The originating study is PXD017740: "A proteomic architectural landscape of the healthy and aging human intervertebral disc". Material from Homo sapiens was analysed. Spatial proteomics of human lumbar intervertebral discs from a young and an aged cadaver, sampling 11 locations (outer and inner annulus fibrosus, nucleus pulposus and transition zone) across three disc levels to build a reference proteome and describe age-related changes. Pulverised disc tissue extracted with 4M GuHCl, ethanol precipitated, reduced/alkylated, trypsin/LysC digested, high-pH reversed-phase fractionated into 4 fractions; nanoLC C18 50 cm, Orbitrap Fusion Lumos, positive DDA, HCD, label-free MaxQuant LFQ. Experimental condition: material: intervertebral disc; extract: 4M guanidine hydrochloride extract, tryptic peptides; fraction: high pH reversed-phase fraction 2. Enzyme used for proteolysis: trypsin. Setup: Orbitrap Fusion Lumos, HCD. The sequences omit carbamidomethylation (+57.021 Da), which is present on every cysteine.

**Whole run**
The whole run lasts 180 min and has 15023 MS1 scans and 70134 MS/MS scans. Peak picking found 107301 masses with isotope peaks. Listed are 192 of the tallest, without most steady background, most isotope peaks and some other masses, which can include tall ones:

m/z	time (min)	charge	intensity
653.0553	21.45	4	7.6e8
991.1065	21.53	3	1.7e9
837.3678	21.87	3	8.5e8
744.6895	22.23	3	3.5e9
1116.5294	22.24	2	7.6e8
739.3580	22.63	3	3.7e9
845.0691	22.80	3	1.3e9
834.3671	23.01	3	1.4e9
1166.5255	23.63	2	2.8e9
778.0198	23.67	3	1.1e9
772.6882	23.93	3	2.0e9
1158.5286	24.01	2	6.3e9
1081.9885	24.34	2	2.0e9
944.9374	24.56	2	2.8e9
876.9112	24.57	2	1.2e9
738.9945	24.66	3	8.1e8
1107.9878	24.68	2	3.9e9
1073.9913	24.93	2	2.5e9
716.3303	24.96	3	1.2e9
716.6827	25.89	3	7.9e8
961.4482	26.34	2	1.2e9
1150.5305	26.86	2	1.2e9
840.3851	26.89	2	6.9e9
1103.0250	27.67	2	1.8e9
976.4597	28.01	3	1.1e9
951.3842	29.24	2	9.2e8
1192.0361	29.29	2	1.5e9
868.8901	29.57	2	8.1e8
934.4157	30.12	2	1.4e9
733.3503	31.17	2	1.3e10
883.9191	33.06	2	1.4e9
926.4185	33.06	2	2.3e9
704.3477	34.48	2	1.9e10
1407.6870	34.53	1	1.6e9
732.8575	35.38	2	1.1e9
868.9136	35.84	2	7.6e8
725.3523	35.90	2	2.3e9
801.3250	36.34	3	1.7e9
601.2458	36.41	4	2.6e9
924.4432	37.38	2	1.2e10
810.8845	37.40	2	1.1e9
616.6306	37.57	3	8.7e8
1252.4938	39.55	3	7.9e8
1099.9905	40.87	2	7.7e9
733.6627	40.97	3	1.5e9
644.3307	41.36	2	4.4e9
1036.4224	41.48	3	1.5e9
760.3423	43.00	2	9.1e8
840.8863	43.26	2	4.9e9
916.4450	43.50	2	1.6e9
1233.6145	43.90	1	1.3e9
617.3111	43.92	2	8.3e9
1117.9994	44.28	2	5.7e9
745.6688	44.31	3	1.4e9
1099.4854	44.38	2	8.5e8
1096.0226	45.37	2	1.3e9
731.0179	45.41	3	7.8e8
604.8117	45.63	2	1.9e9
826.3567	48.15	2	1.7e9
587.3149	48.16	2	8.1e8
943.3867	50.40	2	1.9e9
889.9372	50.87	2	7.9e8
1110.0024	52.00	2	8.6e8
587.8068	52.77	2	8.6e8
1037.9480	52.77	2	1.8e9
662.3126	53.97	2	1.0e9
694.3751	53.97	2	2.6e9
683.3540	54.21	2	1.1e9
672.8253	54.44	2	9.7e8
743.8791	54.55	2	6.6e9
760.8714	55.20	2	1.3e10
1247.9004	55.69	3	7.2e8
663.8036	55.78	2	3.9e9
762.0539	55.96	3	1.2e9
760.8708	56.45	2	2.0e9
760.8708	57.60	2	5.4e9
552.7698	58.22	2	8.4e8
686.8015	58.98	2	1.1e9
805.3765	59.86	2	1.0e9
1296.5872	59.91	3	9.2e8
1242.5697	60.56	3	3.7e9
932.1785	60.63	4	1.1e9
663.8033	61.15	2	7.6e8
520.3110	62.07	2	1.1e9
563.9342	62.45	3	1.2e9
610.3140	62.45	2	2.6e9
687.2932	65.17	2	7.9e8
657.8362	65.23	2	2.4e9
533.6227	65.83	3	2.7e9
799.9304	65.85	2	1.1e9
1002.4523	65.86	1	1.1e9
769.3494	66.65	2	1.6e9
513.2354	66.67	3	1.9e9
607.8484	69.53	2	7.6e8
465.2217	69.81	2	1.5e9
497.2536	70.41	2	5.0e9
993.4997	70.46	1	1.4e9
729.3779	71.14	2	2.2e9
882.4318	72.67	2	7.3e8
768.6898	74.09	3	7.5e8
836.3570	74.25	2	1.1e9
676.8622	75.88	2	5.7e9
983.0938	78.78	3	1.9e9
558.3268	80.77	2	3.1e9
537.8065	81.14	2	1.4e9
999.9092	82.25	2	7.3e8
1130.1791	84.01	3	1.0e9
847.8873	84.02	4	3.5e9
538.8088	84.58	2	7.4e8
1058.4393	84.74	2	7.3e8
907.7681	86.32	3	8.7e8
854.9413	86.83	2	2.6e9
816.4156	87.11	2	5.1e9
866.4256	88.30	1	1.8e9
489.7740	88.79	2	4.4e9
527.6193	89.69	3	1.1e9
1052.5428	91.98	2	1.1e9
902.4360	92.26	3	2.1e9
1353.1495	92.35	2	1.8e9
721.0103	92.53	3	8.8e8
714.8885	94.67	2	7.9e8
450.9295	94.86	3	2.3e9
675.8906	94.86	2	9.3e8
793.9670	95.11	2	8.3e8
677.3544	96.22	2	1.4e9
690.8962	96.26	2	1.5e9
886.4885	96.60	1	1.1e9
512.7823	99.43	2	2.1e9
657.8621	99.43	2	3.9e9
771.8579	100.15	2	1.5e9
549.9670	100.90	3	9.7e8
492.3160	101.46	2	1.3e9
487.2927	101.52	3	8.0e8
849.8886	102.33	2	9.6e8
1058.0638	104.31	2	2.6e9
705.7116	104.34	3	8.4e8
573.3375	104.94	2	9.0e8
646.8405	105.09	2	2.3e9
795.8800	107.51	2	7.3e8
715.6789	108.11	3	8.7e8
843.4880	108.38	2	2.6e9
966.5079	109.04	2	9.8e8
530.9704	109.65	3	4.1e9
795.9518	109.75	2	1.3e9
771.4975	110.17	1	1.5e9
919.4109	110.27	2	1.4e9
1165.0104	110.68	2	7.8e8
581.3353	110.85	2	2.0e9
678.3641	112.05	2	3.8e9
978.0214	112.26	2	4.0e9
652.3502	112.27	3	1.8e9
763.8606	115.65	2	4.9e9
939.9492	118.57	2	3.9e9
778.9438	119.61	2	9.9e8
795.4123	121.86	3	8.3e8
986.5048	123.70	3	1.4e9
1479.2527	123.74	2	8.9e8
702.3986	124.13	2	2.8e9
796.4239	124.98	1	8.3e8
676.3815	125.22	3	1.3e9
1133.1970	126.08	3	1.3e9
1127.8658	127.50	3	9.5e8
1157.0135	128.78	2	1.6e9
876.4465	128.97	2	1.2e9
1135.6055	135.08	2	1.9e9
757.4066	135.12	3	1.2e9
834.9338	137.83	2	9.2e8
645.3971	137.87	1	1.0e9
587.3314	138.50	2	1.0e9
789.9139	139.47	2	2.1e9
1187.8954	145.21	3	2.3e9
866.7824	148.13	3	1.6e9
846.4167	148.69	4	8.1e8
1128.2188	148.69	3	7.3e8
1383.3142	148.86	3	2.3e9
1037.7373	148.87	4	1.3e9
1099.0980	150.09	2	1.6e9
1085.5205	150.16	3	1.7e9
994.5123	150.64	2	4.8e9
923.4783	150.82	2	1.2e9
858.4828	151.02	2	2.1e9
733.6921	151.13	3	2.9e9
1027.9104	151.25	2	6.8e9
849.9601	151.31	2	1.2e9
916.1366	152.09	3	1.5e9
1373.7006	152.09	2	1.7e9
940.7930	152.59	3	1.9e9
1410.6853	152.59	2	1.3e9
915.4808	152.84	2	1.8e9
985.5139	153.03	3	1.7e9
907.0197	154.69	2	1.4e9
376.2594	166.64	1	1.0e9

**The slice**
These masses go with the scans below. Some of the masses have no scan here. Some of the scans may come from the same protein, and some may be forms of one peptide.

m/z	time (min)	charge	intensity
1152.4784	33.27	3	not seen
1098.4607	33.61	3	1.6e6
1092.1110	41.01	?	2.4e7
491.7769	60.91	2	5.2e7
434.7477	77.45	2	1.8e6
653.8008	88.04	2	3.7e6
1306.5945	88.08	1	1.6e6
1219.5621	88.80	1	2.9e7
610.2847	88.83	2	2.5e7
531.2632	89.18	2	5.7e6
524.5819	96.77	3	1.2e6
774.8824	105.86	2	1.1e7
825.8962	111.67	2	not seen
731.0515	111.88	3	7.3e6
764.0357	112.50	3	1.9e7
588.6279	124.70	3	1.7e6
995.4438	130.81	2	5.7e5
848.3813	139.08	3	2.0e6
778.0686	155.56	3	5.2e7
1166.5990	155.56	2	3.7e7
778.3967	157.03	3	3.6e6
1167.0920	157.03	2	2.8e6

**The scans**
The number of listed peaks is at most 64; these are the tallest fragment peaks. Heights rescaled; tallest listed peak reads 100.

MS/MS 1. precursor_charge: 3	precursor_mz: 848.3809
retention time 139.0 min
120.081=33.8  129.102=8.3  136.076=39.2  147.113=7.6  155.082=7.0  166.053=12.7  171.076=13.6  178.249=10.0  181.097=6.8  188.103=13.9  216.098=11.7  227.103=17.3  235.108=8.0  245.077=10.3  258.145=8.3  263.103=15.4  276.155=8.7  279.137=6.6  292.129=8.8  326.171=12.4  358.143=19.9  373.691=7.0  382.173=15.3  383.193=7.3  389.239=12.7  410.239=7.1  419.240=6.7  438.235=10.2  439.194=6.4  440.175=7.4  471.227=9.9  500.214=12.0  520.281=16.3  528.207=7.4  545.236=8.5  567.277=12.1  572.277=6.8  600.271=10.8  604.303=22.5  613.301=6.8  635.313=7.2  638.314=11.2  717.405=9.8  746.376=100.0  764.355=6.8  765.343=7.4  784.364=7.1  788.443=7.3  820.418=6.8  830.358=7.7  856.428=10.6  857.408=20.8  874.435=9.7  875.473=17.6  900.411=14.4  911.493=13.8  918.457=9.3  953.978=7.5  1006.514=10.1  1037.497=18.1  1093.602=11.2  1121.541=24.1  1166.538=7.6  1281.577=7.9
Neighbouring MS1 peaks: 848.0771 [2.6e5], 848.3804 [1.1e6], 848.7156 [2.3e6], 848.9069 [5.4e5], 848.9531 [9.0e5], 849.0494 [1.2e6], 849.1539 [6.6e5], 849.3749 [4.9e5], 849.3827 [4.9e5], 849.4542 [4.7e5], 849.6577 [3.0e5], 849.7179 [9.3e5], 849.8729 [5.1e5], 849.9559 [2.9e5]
Marked peaks:
y1 +K: 147.113
y2 +E: 276.155
y3 +L: 389.239
y4 +M: 520.281
y6 +PE: 746.376
y6++: 373.691
y7 +Q: 874.435
y8 +Y: 1037.497
y9 +E: 1166.538
y10 +D: 1281.577
b2 +NT: 216.098
y1-H2O: 129.102
y2-H2O: 258.145
y7-H2O: 856.428
y7-NH3: 857.408
b4-H2O: 382.173
b5-H2O: 439.194
b5-NH3: 440.175
b7-H2O: 635.313
b8-H2O: 764.355
b8-NH3: 765.343
a2: 188.103
int GP: 155.082
int PE: 227.103
int FD-CO: 235.108
int DE: 245.077
int FD: 263.103
int YQ: 292.129
int PVE: 326.171
int PEM: 358.143
int GPVE: 383.193
int PSGPV: 438.235
int PEML: 471.227
int PSGPVE: 567.277
int PEMLE: 600.271
imm(F): 120.081
imm(Y): 136.076
Best match: NTPSGPVEAFDFDEYQPEMLEK (0.90)

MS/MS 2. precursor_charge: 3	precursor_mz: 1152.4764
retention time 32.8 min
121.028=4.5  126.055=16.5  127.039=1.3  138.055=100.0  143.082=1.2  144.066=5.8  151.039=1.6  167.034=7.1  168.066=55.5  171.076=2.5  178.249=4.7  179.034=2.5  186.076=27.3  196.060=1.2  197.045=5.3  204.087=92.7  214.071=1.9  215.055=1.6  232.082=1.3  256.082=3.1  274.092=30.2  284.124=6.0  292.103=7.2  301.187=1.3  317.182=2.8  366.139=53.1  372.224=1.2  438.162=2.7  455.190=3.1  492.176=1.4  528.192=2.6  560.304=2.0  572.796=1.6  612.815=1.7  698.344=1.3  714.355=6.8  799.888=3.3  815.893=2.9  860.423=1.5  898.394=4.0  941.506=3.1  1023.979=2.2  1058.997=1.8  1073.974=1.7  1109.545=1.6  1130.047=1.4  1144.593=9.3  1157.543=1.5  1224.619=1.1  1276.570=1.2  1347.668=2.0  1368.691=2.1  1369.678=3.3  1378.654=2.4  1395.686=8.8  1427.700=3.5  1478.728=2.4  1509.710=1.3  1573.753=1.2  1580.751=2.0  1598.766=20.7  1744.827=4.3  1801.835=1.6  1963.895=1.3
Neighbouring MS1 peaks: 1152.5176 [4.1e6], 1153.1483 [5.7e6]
Marked peaks:
y3 +GPK: 301.187
y6 +GTT: 560.304
y10: 941.506
y13 +PGE: 1224.619
y13++: 612.815
b5: 455.190
b5-NH3: 438.162
HexNAc fragment: 138.055
HexNAc fragment: 144.066
HexNAc-2H2O: 168.066
HexNAc-H2O: 186.076
HexNAc: 204.087
NeuAc-H2O: 274.092
NeuAc: 292.103
HexHexNAc: 366.139
Hex2HexNAc: 528.192
Y0++: 698.344
Y1++: 799.888
Y0: 1395.686
Y1: 1598.766
Y1+Fuc: 1744.827
Y2: 1801.835
Y3: 1963.895
int PGE: 284.124
Best match: GNPGEPGLN[+2059.7349]GTTGPK (0.90)

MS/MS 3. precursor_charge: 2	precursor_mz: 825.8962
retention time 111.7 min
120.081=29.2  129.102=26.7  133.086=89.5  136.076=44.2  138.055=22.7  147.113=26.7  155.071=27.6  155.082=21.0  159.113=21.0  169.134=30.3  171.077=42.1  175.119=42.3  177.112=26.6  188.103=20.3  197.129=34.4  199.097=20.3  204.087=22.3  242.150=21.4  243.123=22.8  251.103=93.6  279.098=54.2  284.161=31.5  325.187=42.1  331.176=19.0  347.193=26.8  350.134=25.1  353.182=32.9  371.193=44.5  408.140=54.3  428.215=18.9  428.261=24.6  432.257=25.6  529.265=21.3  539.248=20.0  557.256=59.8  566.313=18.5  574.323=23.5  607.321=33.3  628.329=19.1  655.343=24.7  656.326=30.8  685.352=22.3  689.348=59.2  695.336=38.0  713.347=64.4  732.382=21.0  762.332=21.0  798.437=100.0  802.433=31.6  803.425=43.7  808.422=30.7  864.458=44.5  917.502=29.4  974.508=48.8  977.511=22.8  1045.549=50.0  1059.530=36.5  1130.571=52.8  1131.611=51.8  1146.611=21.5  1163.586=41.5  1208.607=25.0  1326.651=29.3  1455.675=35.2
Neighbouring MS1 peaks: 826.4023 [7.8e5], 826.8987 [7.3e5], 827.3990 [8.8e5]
Marked peaks:
y1 +K: 147.113
y3 +AE: 347.193
y5 +NI: 574.323
y6 +D: 689.348
y7 +L: 802.433
y9 +EQ: 1059.530
y10 +A: 1130.571
b2 +DY: 279.098
b3 +E: 408.140
y1-H2O: 129.102
a2: 251.103
int EQL-H2O: 353.182
int EQL: 371.193
int NIAE: 428.215
imm(Y): 136.076
Best match: DYELAEQLDNIAEK (0.99)

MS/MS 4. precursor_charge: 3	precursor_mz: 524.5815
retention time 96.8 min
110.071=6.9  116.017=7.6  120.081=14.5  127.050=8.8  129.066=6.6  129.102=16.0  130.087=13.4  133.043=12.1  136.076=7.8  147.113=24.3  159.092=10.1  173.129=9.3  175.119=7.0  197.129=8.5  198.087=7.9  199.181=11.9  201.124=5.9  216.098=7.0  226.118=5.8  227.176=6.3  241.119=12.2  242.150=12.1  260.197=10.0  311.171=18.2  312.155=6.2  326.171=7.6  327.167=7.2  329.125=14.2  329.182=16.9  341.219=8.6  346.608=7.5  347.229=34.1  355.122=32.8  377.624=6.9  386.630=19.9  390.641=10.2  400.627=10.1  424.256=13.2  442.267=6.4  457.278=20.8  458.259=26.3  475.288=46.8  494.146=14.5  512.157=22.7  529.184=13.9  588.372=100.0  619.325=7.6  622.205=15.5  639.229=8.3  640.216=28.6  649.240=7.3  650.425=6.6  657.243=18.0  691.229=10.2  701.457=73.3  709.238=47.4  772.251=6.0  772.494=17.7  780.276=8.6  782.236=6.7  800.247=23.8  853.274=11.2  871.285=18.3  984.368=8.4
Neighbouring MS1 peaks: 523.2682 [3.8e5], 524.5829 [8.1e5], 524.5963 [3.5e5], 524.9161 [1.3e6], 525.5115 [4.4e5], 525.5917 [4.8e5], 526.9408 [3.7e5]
Marked peaks:
y1 +K: 147.113
y2 +I: 260.197
y3 +S: 347.229
y4 +Q: 475.288
y5 +I: 588.372
y6 +L: 701.457
y7 +A: 772.494
b5: 512.157
b6 +Q: 640.216
b7 +C: 800.247
b8 +A: 871.285
b9 +L: 984.368
y1-H2O: 129.102
y1-NH3: 130.087
y4-H2O: 457.278
y4-NH3: 458.259
b5-H2O: 494.146
b6-H2O: 622.205
b7-H2O: 782.236
b8-H2O: 853.274
a7: 772.251
int SI-CO: 173.129
int QS-H2O: 198.087
int LI-CO: 199.181
int SI: 201.124
int QS: 216.098
int LI: 227.176
int IQ: 242.150
int IQS-H2O: 311.171
int IQS: 329.182
int LIQS: 442.267
imm(C(cam)): 133.043
Best match: GDSIDQCALIQSIK and an aluminium ion in place of three protons (+23.958 Da), position not fixed by the fragments (0.90)

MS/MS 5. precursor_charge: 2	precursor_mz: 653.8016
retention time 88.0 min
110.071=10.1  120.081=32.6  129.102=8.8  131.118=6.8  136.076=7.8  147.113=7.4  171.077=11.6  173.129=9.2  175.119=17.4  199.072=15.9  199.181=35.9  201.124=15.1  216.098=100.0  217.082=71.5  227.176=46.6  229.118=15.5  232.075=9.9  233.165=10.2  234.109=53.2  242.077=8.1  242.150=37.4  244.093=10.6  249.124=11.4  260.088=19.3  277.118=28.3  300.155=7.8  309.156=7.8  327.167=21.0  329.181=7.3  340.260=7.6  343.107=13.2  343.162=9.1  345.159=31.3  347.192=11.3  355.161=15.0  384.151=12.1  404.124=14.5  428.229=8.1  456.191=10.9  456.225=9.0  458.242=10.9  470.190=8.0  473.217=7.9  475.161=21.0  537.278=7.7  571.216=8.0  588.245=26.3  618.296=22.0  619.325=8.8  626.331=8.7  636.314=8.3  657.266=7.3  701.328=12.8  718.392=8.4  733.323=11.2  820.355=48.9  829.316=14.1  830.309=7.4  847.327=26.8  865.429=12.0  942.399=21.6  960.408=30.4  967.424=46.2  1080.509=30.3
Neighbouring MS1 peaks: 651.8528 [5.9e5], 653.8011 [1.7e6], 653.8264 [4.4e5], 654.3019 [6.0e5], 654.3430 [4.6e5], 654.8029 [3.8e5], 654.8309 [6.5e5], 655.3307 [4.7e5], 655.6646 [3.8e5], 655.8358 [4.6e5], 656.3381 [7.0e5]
Marked peaks:
y2 +QS: 234.109
y3 +I: 347.192
b3 +GDS: 260.088
b8: 847.327
b9 +L: 960.408
y2-H2O: 216.098
y2-NH3: 217.082
y3-H2O: 329.181
b3-H2O: 242.077
b4-H2O: 355.161
b5-H2O: 470.190
b8-H2O: 829.316
b9-H2O: 942.399
int CAL: 345.159
int DQC: 404.124
int CALI: 458.242
int QCAL: 473.217
int DQCA: 475.161
Best match: GDSIDQCALIQS (0.90)

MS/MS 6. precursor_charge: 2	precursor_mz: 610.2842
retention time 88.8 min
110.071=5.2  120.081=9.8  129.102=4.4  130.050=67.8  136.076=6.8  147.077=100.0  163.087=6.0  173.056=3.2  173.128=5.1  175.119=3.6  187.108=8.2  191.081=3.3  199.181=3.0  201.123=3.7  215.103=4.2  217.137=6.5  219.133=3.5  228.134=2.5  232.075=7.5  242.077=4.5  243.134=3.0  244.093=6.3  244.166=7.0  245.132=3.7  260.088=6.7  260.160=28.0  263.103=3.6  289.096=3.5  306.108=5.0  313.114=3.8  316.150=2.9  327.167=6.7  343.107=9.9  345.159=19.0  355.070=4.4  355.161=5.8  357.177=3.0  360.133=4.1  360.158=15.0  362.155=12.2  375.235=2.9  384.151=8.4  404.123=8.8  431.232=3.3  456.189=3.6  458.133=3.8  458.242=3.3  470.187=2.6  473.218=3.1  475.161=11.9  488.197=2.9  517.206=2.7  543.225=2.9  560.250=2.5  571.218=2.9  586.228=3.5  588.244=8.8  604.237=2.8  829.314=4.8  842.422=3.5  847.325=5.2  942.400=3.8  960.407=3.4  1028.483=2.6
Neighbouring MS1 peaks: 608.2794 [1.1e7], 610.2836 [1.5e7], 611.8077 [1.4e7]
Against scan 5, this peptide measures about 87.03 Da lighter. The peaks in common include that scan's b3, b8 and b9. Shifted by that mass: scan 5's y2 to 147.077 (y1 here), y3 to 260.160 (y2 here).
Marked peaks:
y1 +Q: 147.077
y2 +I: 260.160
b2 +GD: 173.056
b3 +S: 260.088
b5 +ID: 488.197
b8 +QCA: 847.325
b9 +L: 960.407
y1-NH3: 130.050
y2-NH3: 243.134
b3-H2O: 242.077
b4-H2O: 355.161
b5-H2O: 470.187
b8-H2O: 829.314
b9-H2O: 942.400
int SI-CO: 173.128
int SI: 201.123
int CA: 232.075
int DQ: 244.093
int QC: 289.096
int DSI: 316.150
int CAL: 345.159
int IDQ: 357.177
int QCA: 360.133
int DQC: 404.123
int CALI: 458.242
int QCAL: 473.218
int DQCA: 475.161
int IDQC: 517.206
Best match: GDSIDQCALIQ (0.99)

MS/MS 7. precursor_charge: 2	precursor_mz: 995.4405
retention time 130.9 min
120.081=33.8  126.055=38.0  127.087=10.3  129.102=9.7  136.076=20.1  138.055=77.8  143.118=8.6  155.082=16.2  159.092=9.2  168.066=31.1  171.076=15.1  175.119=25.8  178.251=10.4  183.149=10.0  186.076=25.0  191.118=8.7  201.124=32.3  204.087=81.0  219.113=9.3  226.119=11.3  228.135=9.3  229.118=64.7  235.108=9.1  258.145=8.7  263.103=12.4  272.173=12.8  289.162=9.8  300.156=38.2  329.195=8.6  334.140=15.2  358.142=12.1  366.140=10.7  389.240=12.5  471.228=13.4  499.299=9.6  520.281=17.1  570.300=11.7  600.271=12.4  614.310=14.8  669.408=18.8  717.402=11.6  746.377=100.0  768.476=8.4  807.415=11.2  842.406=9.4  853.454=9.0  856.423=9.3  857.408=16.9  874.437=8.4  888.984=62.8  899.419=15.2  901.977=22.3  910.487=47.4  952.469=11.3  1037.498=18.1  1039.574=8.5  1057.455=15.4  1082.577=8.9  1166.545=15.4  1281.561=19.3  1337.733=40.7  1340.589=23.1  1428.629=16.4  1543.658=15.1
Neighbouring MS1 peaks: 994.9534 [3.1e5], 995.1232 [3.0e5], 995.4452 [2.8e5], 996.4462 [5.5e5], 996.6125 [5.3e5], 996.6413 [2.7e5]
Compared with scan 1, this peptide measures about 553.25 Da lighter. The peaks in common include scan 1's y3, y4, y6, y7, y8, y9 and y10.
Marked peaks:
y3 +LEK: 389.240
y4 +M: 520.281
y6 +PE: 746.377
y7 +Q: 874.437
y8 +Y: 1037.498
y9 +E: 1166.545
y10 +D: 1281.561
y11 +F: 1428.629
y12 +D: 1543.658
b2 +VE: 229.118
b3 +A: 300.156
y1-H2O: 129.102
y2-H2O: 258.145
y7-H2O: 856.423
y7-NH3: 857.408
a2: 201.124
int AFD: 334.140
int PEM: 358.142
int PEML: 471.228
int PEMLE: 600.271
imm(F): 120.081
imm(Y): 136.076
Best match: VEAFDFDEYQPEMLEK (0.99)

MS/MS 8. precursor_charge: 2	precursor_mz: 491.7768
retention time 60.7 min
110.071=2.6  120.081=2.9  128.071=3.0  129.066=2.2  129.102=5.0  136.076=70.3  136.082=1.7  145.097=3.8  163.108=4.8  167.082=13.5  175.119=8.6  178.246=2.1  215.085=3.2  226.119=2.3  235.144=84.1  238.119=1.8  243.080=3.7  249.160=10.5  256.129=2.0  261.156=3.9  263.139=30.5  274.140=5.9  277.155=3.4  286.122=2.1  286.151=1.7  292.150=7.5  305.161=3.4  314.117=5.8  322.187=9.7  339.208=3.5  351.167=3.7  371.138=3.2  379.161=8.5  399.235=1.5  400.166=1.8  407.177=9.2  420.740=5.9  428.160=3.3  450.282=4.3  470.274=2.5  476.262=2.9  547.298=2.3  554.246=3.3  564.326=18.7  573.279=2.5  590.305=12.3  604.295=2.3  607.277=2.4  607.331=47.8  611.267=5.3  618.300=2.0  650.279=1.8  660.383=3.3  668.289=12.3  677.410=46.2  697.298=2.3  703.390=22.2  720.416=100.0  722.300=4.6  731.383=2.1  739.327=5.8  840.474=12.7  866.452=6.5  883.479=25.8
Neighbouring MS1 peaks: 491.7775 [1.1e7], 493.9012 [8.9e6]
Marked peaks: none
Best match: unknown

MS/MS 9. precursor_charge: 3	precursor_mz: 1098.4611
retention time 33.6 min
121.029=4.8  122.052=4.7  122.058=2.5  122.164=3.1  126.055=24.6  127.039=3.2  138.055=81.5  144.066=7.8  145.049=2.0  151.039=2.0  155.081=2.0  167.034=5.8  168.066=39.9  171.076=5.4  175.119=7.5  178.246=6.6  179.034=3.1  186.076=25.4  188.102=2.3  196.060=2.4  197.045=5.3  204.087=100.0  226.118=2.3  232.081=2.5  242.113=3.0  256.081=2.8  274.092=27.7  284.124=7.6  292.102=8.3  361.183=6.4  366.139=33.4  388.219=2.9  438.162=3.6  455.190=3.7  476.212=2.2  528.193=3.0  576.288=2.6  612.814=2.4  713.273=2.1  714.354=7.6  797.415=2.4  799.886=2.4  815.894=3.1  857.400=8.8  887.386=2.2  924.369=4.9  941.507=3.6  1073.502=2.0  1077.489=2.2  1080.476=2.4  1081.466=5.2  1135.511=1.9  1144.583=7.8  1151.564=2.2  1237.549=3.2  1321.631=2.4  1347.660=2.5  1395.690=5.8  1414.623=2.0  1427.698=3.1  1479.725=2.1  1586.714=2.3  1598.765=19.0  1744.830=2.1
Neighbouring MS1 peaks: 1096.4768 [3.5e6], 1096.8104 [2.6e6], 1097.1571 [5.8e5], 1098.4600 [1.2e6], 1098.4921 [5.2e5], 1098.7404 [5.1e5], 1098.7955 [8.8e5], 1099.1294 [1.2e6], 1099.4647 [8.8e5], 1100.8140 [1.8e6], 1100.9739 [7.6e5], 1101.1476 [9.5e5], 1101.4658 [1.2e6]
Marked peaks: none
Best match: unknown

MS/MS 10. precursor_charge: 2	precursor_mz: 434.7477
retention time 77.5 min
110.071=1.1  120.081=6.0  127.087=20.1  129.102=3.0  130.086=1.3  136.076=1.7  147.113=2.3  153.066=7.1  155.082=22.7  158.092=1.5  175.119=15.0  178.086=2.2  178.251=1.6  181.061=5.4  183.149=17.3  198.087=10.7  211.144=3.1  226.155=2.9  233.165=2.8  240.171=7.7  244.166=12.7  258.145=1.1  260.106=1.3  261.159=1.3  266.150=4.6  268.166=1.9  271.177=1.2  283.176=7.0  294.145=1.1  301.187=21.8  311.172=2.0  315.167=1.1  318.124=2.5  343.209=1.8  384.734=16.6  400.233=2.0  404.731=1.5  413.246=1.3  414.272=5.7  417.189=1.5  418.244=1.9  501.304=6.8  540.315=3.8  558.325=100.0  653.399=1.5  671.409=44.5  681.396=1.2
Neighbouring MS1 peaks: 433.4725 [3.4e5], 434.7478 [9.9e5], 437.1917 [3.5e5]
Marked peaks:
y1 +K: 147.113
y2 +P: 244.166
y3 +G: 301.187
y4 +I: 414.272
y5 +S: 501.304
y6 +G: 558.325
y7 +I: 671.409
y8++ +P: 384.734
b2 +[+43.0058]-GP: 198.087
b3 +I: 311.172
y1-H2O: 129.102
y1-NH3: 130.086
y2-H2O: 226.155
y6-H2O: 540.315
y7-H2O: 653.399
a3: 283.176
int GP-CO: 127.087
int GP: 155.082
int PI-CO: 183.149
int PI: 211.144
int IGS: 258.145
int PIG: 268.166
int GSIG: 315.167
Best match: [+43.0058]-GPIGSIGPK (0.75)

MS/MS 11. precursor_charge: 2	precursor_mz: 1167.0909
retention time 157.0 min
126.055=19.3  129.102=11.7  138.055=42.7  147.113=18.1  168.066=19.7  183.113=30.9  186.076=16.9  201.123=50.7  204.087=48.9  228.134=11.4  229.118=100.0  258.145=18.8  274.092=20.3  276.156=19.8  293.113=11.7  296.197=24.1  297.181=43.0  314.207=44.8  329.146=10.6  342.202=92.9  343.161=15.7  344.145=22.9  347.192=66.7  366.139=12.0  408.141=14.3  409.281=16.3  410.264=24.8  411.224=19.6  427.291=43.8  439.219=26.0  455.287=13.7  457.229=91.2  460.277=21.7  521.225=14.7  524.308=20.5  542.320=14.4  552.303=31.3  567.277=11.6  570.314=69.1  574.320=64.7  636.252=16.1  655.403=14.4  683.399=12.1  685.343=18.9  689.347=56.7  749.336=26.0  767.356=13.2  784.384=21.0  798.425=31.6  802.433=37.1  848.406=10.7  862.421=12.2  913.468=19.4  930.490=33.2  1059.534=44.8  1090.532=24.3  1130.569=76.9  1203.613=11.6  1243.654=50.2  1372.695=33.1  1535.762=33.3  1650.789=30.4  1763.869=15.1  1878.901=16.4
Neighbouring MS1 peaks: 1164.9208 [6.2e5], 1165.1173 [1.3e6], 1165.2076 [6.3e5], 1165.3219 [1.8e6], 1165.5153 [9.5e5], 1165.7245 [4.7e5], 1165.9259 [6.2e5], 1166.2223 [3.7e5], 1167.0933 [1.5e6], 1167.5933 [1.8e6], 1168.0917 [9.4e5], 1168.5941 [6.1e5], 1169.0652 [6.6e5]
Compared with scan 3, the neutral mass is about 682.39 Da heavier. The peaks in common include that scan's y1, y3, y5, y6, y7, y9 and y10. Shifted by that mass: scan 3's b3 to 1090.532 (b9 here).
Marked peaks:
y1 +K: 147.113
y2 +E: 276.156
y3 +A: 347.192
y4 +I: 460.277
y5 +N: 574.320
y6 +D: 689.347
y7 +L: 802.433
y8 +Q: 930.490
y9 +E: 1059.534
y10 +A: 1130.569
y11 +L: 1243.654
y12 +E: 1372.695
y13 +Y: 1535.762
y14 +D: 1650.789
y15 +L: 1763.869
y16 +D: 1878.901
b2 +LN[+0.9840]: 229.118
b3 +L: 342.202
b4 +L: 455.287
b5 +D: 570.314
b6 +L: 683.399
b7 +D: 798.425
b9 +YE: 1090.532
b10 +L: 1203.613
y1-H2O: 129.102
y2-H2O: 258.145
y8-NH3: 913.468
b5-H2O: 552.303
a2: 201.123
a3: 314.207
a4: 427.291
a5: 542.320
a6: 655.403
int NI: 228.134
int YE: 293.113
int AEQ: 329.146
int LDN: 343.161
int DLD: 344.145
int DYE: 408.141
int N[+0.9840]LLD: 457.229
int LDYE: 521.225
Best match: LN[+0.9840]LLDLDYELAEQLDNIAEK (0.95)

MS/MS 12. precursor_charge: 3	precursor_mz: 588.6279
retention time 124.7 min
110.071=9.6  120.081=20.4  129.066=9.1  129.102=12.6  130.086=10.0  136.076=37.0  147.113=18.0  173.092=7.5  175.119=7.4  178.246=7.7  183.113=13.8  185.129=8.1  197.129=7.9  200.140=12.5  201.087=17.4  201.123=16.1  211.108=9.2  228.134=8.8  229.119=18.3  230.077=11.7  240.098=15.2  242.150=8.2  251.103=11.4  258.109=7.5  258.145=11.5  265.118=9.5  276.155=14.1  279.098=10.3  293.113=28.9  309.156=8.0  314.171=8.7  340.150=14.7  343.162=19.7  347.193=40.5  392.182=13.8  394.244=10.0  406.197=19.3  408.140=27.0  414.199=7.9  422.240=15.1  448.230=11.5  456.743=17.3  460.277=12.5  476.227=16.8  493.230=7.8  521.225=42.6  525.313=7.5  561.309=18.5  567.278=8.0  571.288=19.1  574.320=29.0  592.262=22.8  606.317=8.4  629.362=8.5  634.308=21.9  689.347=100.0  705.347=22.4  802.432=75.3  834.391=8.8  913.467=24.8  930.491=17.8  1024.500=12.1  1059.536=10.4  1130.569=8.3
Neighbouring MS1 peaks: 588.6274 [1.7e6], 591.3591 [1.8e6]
Against scan 3, this peptide measures about 113.08 Da heavier. The peaks in common include scan 3's y1, y3, y5, y6, y7, y9 and y10. Moved by the same mass: that scan's b2 to 392.182 (b3 here), b3 to 521.225 (b4 here).
Marked peaks:
y1 +K: 147.113
y2 +E: 276.155
y3 +A: 347.193
y4 +I: 460.277
y5 +N: 574.320
y6 +D: 689.347
y7 +L: 802.432
y8 +Q: 930.491
y9 +E: 1059.536
y10 +A: 1130.569
b2 +LD: 229.119
b3 +Y: 392.182
b4 +E: 521.225
b5 +L: 634.308
b6 +A: 705.347
b7 +E: 834.391
y1-H2O: 129.102
y1-NH3: 130.086
y2-H2O: 258.145
y8-NH3: 913.467
y8-H2O++: 456.743
b2-H2O: 211.108
a2: 201.123
a4: 493.230
a5: 606.317
int AE-CO: 173.092
int LA: 185.129
int NI-CO: 200.140
int AE: 201.087
int NI: 228.134
int DN: 230.077
int EQ-H2O: 240.098
int QL: 242.150
int DY-CO: 251.103
int EQ: 258.109
int YE-CO: 265.118
int DY: 279.098
int YE: 293.113
int ELA: 314.171
int LDN: 343.162
int YEL: 406.197
int DYE: 408.140
int DNIA: 414.199
imm(Y): 136.076
Best match: LDYELAEQLDNIAEK (0.99)

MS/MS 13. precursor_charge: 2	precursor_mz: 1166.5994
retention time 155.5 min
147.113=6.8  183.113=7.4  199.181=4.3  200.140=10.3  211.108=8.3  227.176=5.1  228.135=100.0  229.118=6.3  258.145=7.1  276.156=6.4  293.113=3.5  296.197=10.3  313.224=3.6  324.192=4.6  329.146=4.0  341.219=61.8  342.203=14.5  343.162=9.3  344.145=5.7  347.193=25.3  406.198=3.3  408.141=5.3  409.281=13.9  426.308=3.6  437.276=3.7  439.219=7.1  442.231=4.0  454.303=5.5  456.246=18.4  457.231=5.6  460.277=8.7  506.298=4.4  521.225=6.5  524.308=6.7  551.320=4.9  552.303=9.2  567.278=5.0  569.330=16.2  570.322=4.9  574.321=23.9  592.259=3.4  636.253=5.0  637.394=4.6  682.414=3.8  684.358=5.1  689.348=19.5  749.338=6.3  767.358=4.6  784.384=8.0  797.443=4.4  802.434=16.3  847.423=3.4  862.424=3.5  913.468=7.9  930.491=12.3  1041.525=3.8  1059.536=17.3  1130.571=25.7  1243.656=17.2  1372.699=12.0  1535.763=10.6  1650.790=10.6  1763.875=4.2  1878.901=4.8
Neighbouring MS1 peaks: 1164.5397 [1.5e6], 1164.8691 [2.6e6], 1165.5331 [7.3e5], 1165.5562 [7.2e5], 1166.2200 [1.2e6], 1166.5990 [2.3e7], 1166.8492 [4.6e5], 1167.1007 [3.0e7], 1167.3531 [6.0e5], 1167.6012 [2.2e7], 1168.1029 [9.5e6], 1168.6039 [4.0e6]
Compared with scan 11, this peptide measures about 0.98 Da lighter. The peaks in common include that scan's y9, y10, y11, y12, y13, y14, y15 and y16. Shifted by that mass: that scan's b2 to 228.135, b3 to 341.219, b4 to 454.303, b5 to 569.330, b6 to 682.414.
Marked peaks:
y1 +K: 147.113
y2 +E: 276.156
y3 +A: 347.193
y4 +I: 460.277
y5 +N: 574.321
y6 +D: 689.348
y7 +L: 802.434
y8 +Q: 930.491
y9 +E: 1059.536
y10 +A: 1130.571
y11 +L: 1243.656
y12 +E: 1372.699
y13 +Y: 1535.763
y14 +D: 1650.790
y15 +L: 1763.875
y16 +D: 1878.901
b2 +LN: 228.135
b3 +L: 341.219
b4 +L: 454.303
b5 +D: 569.330
b6 +L: 682.414
b7 +D: 797.443
y2-H2O: 258.145
y8-NH3: 913.468
y9-H2O: 1041.525
b2-NH3: 211.108
b3-NH3: 324.192
b4-NH3: 437.276
b5-H2O: 551.320
b5-NH3: 552.303
a2: 200.140
a3: 313.224
a4: 426.308
int LL-CO: 199.181
int LL: 227.176
int LD: 229.118
int YE: 293.113
int AEQ: 329.146
int LLD: 342.203
int LDN: 343.162
int DLD: 344.145
int YEL: 406.198
int DYE: 408.141
int LAEQ: 442.231
int NLLD: 456.246
int LDLD: 457.231
int LDYE: 521.225
Best match: LNLLDLDYELAEQLDNIAEK (0.99)

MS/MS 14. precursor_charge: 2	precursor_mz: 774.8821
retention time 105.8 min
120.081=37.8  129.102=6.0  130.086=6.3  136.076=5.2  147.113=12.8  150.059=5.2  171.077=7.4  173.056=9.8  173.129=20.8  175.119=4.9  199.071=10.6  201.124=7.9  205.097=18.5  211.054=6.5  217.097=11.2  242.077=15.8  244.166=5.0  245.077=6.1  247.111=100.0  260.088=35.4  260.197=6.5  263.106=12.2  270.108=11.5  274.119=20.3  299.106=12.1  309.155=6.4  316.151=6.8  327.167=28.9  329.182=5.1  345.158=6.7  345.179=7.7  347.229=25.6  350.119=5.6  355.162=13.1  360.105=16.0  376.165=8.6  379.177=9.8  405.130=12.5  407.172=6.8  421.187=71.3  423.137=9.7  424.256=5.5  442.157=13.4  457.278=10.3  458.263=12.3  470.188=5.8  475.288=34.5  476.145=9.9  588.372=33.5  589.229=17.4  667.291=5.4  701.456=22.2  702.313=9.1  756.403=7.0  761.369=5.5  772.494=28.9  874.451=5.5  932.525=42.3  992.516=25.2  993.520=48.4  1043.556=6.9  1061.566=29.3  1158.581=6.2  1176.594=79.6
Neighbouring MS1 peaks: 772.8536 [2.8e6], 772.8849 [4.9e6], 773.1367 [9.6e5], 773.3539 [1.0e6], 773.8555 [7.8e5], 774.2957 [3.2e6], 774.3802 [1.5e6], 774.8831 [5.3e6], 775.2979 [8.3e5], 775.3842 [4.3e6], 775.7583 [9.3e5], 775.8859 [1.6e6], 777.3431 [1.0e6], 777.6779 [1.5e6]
Compared with scan 4, the neutral mass is about 22.97 Da lighter. Recurring here: that scan's y1, y2, y3, y4, y5, y6 and y7.
Marked peaks:
y1 +K: 147.113
y2 +I: 260.197
y3 +S: 347.229
y4 +Q: 475.288
y5 +I: 588.372
y6 +L: 701.456
y7 +A: 772.494
y8 +C: 932.525
y9 +Q[+0.9840]: 1061.566
y10 +D: 1176.594
b2 +GD: 173.056
b3 +S: 260.088
y1-H2O: 129.102
y1-NH3: 130.086
y4-H2O: 457.278
y4-NH3: 458.263
y9-H2O: 1043.556
y10-H2O: 1158.581
b3-H2O: 242.077
b4-H2O: 355.162
b5-H2O: 470.188
int DSI: 316.151
int IQS: 329.182
int CAL: 345.158
int DQ[+0.9840]CA: 476.145
Best match: GDSIDQ[+0.9840]CALIQSIK (0.99)

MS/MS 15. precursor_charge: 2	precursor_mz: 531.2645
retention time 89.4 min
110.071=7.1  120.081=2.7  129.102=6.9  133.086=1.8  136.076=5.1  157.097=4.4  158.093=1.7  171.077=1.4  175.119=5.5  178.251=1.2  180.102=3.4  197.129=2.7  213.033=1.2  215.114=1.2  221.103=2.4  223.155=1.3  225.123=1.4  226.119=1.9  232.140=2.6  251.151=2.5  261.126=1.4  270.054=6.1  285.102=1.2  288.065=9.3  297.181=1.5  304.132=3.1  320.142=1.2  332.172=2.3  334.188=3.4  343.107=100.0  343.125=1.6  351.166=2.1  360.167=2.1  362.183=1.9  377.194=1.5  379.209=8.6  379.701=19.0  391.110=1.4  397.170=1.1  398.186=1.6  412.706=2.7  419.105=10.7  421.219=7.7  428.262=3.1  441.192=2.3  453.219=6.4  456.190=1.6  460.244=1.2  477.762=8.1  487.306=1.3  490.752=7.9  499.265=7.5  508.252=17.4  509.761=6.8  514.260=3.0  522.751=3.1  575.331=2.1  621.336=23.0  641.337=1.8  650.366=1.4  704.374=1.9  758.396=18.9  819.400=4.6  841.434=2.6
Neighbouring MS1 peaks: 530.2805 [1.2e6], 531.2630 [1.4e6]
Marked peaks:
y1 +R: 175.119
y2 +G: 232.140
y3 +F: 379.209
y4 +E: 508.252
y5 +L: 621.336
y6 +H: 758.396
y6++: 379.701
y7++ +M[+15.9949]: 453.219
b1 +[+43.0058]-L: 157.097
b2 +M[+15.9949]: 304.132
b3 +H: 441.192
y1-NH3: 158.093
y2-NH3: 215.114
y3-NH3: 362.183
y7-CH4SO: 841.434
y7-CH4SO++: 421.219
b3-CH4SO: 377.194
a1: 129.102
precursor-CH4SO++: 499.265
precursor-NH3++: 522.751
int M[+15.9949]HL: 398.186
imm(H): 110.071
imm(F): 120.081
Best match: [+43.0058]-LM[+15.9949]HLEFGR (0.90)

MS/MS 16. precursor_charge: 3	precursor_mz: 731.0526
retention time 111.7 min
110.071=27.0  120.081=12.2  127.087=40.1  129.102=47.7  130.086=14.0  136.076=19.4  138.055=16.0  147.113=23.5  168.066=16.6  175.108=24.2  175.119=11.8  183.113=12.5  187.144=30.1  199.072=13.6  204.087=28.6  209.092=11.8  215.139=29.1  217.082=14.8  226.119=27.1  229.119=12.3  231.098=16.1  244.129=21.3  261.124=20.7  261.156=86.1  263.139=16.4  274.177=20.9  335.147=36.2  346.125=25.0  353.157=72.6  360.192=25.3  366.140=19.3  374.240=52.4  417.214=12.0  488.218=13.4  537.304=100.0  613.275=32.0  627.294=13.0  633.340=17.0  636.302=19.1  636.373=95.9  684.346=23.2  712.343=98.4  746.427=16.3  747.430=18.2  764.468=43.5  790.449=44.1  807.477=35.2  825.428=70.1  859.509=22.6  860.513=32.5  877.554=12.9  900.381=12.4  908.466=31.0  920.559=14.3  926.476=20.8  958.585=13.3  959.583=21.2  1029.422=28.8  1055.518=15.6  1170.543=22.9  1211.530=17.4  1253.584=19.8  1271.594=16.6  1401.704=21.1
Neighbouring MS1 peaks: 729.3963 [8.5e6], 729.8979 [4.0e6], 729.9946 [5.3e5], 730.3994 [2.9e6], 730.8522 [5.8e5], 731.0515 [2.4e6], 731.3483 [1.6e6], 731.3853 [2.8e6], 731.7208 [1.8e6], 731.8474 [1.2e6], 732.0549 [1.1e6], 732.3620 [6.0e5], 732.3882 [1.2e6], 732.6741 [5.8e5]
Marked peaks:
y1 +K: 147.113
y2 +N: 261.156
y3 +L: 374.240
y4 +Y: 537.304
y5 +V: 636.373
y6 +K[+43.0058]: 807.477
y7 +L: 920.559
y10++ +EDT: 633.340
b3 +SQH: 353.157
b5 +PY: 613.275
b6 +V: 712.343
b7 +L: 825.428
b8 +T: 926.476
b9 +E: 1055.518
b10 +D: 1170.543
b11 +T: 1271.594
b11++: 636.302
y1-H2O: 129.102
y1-NH3: 130.086
y2-NH3: 244.129
y6-NH3: 790.449
b2-NH3: 199.072
b3-H2O: 335.147
b8-H2O: 908.466
b11-H2O: 1253.584
b11-H2O++: 627.294
a6: 684.346
int LT-CO: 187.144
int LT: 215.139
int DT: 217.082
int TE: 231.098
int PY: 261.124
int YV: 263.139
int TED: 346.125
int PYV: 360.192
imm(H): 110.071
imm(Y): 136.076
Best match: SQHPYVLTEDTLK[+43.0058]VYLNK (0.90)

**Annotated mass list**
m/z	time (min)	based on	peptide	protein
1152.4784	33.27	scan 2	GNPGEPGLN[+2059.7349]GTTGPK	COL6A3
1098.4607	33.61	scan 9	not assigned	-
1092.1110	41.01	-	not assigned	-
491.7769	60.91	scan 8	not assigned	-
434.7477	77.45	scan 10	[+43.0058]-GPIGSIGPK (uncertain)	COL6A3, if the peptide is right
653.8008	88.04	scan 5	GDSIDQCALIQS	COL6A3
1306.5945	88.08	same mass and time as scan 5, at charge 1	GDSIDQCALIQS	COL6A3
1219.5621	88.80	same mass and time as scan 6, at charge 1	GDSIDQCALIQ	COL6A3
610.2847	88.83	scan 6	GDSIDQCALIQ	COL6A3
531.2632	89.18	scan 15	[+43.0058]-LM[+15.9949]HLEFGR	COL6A3
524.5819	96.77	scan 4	GDSIDQCALIQSIK + an aluminium ion in place of three protons (+23.958 Da) (site open)	COL6A3
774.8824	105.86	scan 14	GDSIDQ[+0.9840]CALIQSIK	COL6A3
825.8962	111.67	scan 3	DYELAEQLDNIAEK	COL6A3
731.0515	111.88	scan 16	SQHPYVLTEDTLK[+43.0058]VYLNK	COL6A3
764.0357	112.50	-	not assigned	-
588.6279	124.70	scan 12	LDYELAEQLDNIAEK	COL6A3
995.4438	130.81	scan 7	VEAFDFDEYQPEMLEK	COL6A3
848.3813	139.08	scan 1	NTPSGPVEAFDFDEYQPEMLEK	COL6A3
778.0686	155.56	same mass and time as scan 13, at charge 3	LNLLDLDYELAEQLDNIAEK	COL6A3
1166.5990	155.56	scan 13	LNLLDLDYELAEQLDNIAEK	COL6A3
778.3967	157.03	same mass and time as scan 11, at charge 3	LN[+0.9840]LLDLDYELAEQLDNIAEK	COL6A3
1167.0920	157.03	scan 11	LN[+0.9840]LLDLDYELAEQLDNIAEK	COL6A3

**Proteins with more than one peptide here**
- Scans 1, 2, 3, 4, 5, 6, 7, 11, 12, 13, 14, 15 and 16: 11 peptides of Collagen alpha-3(VI) chain (COL6A3, P12111). These scans cover residues 1892-1913, 1919-1936, 1991-1998, 2008-2027, 2323-2337 and 2371-2384 of its 3177 residues. Scan 10 may belong here too.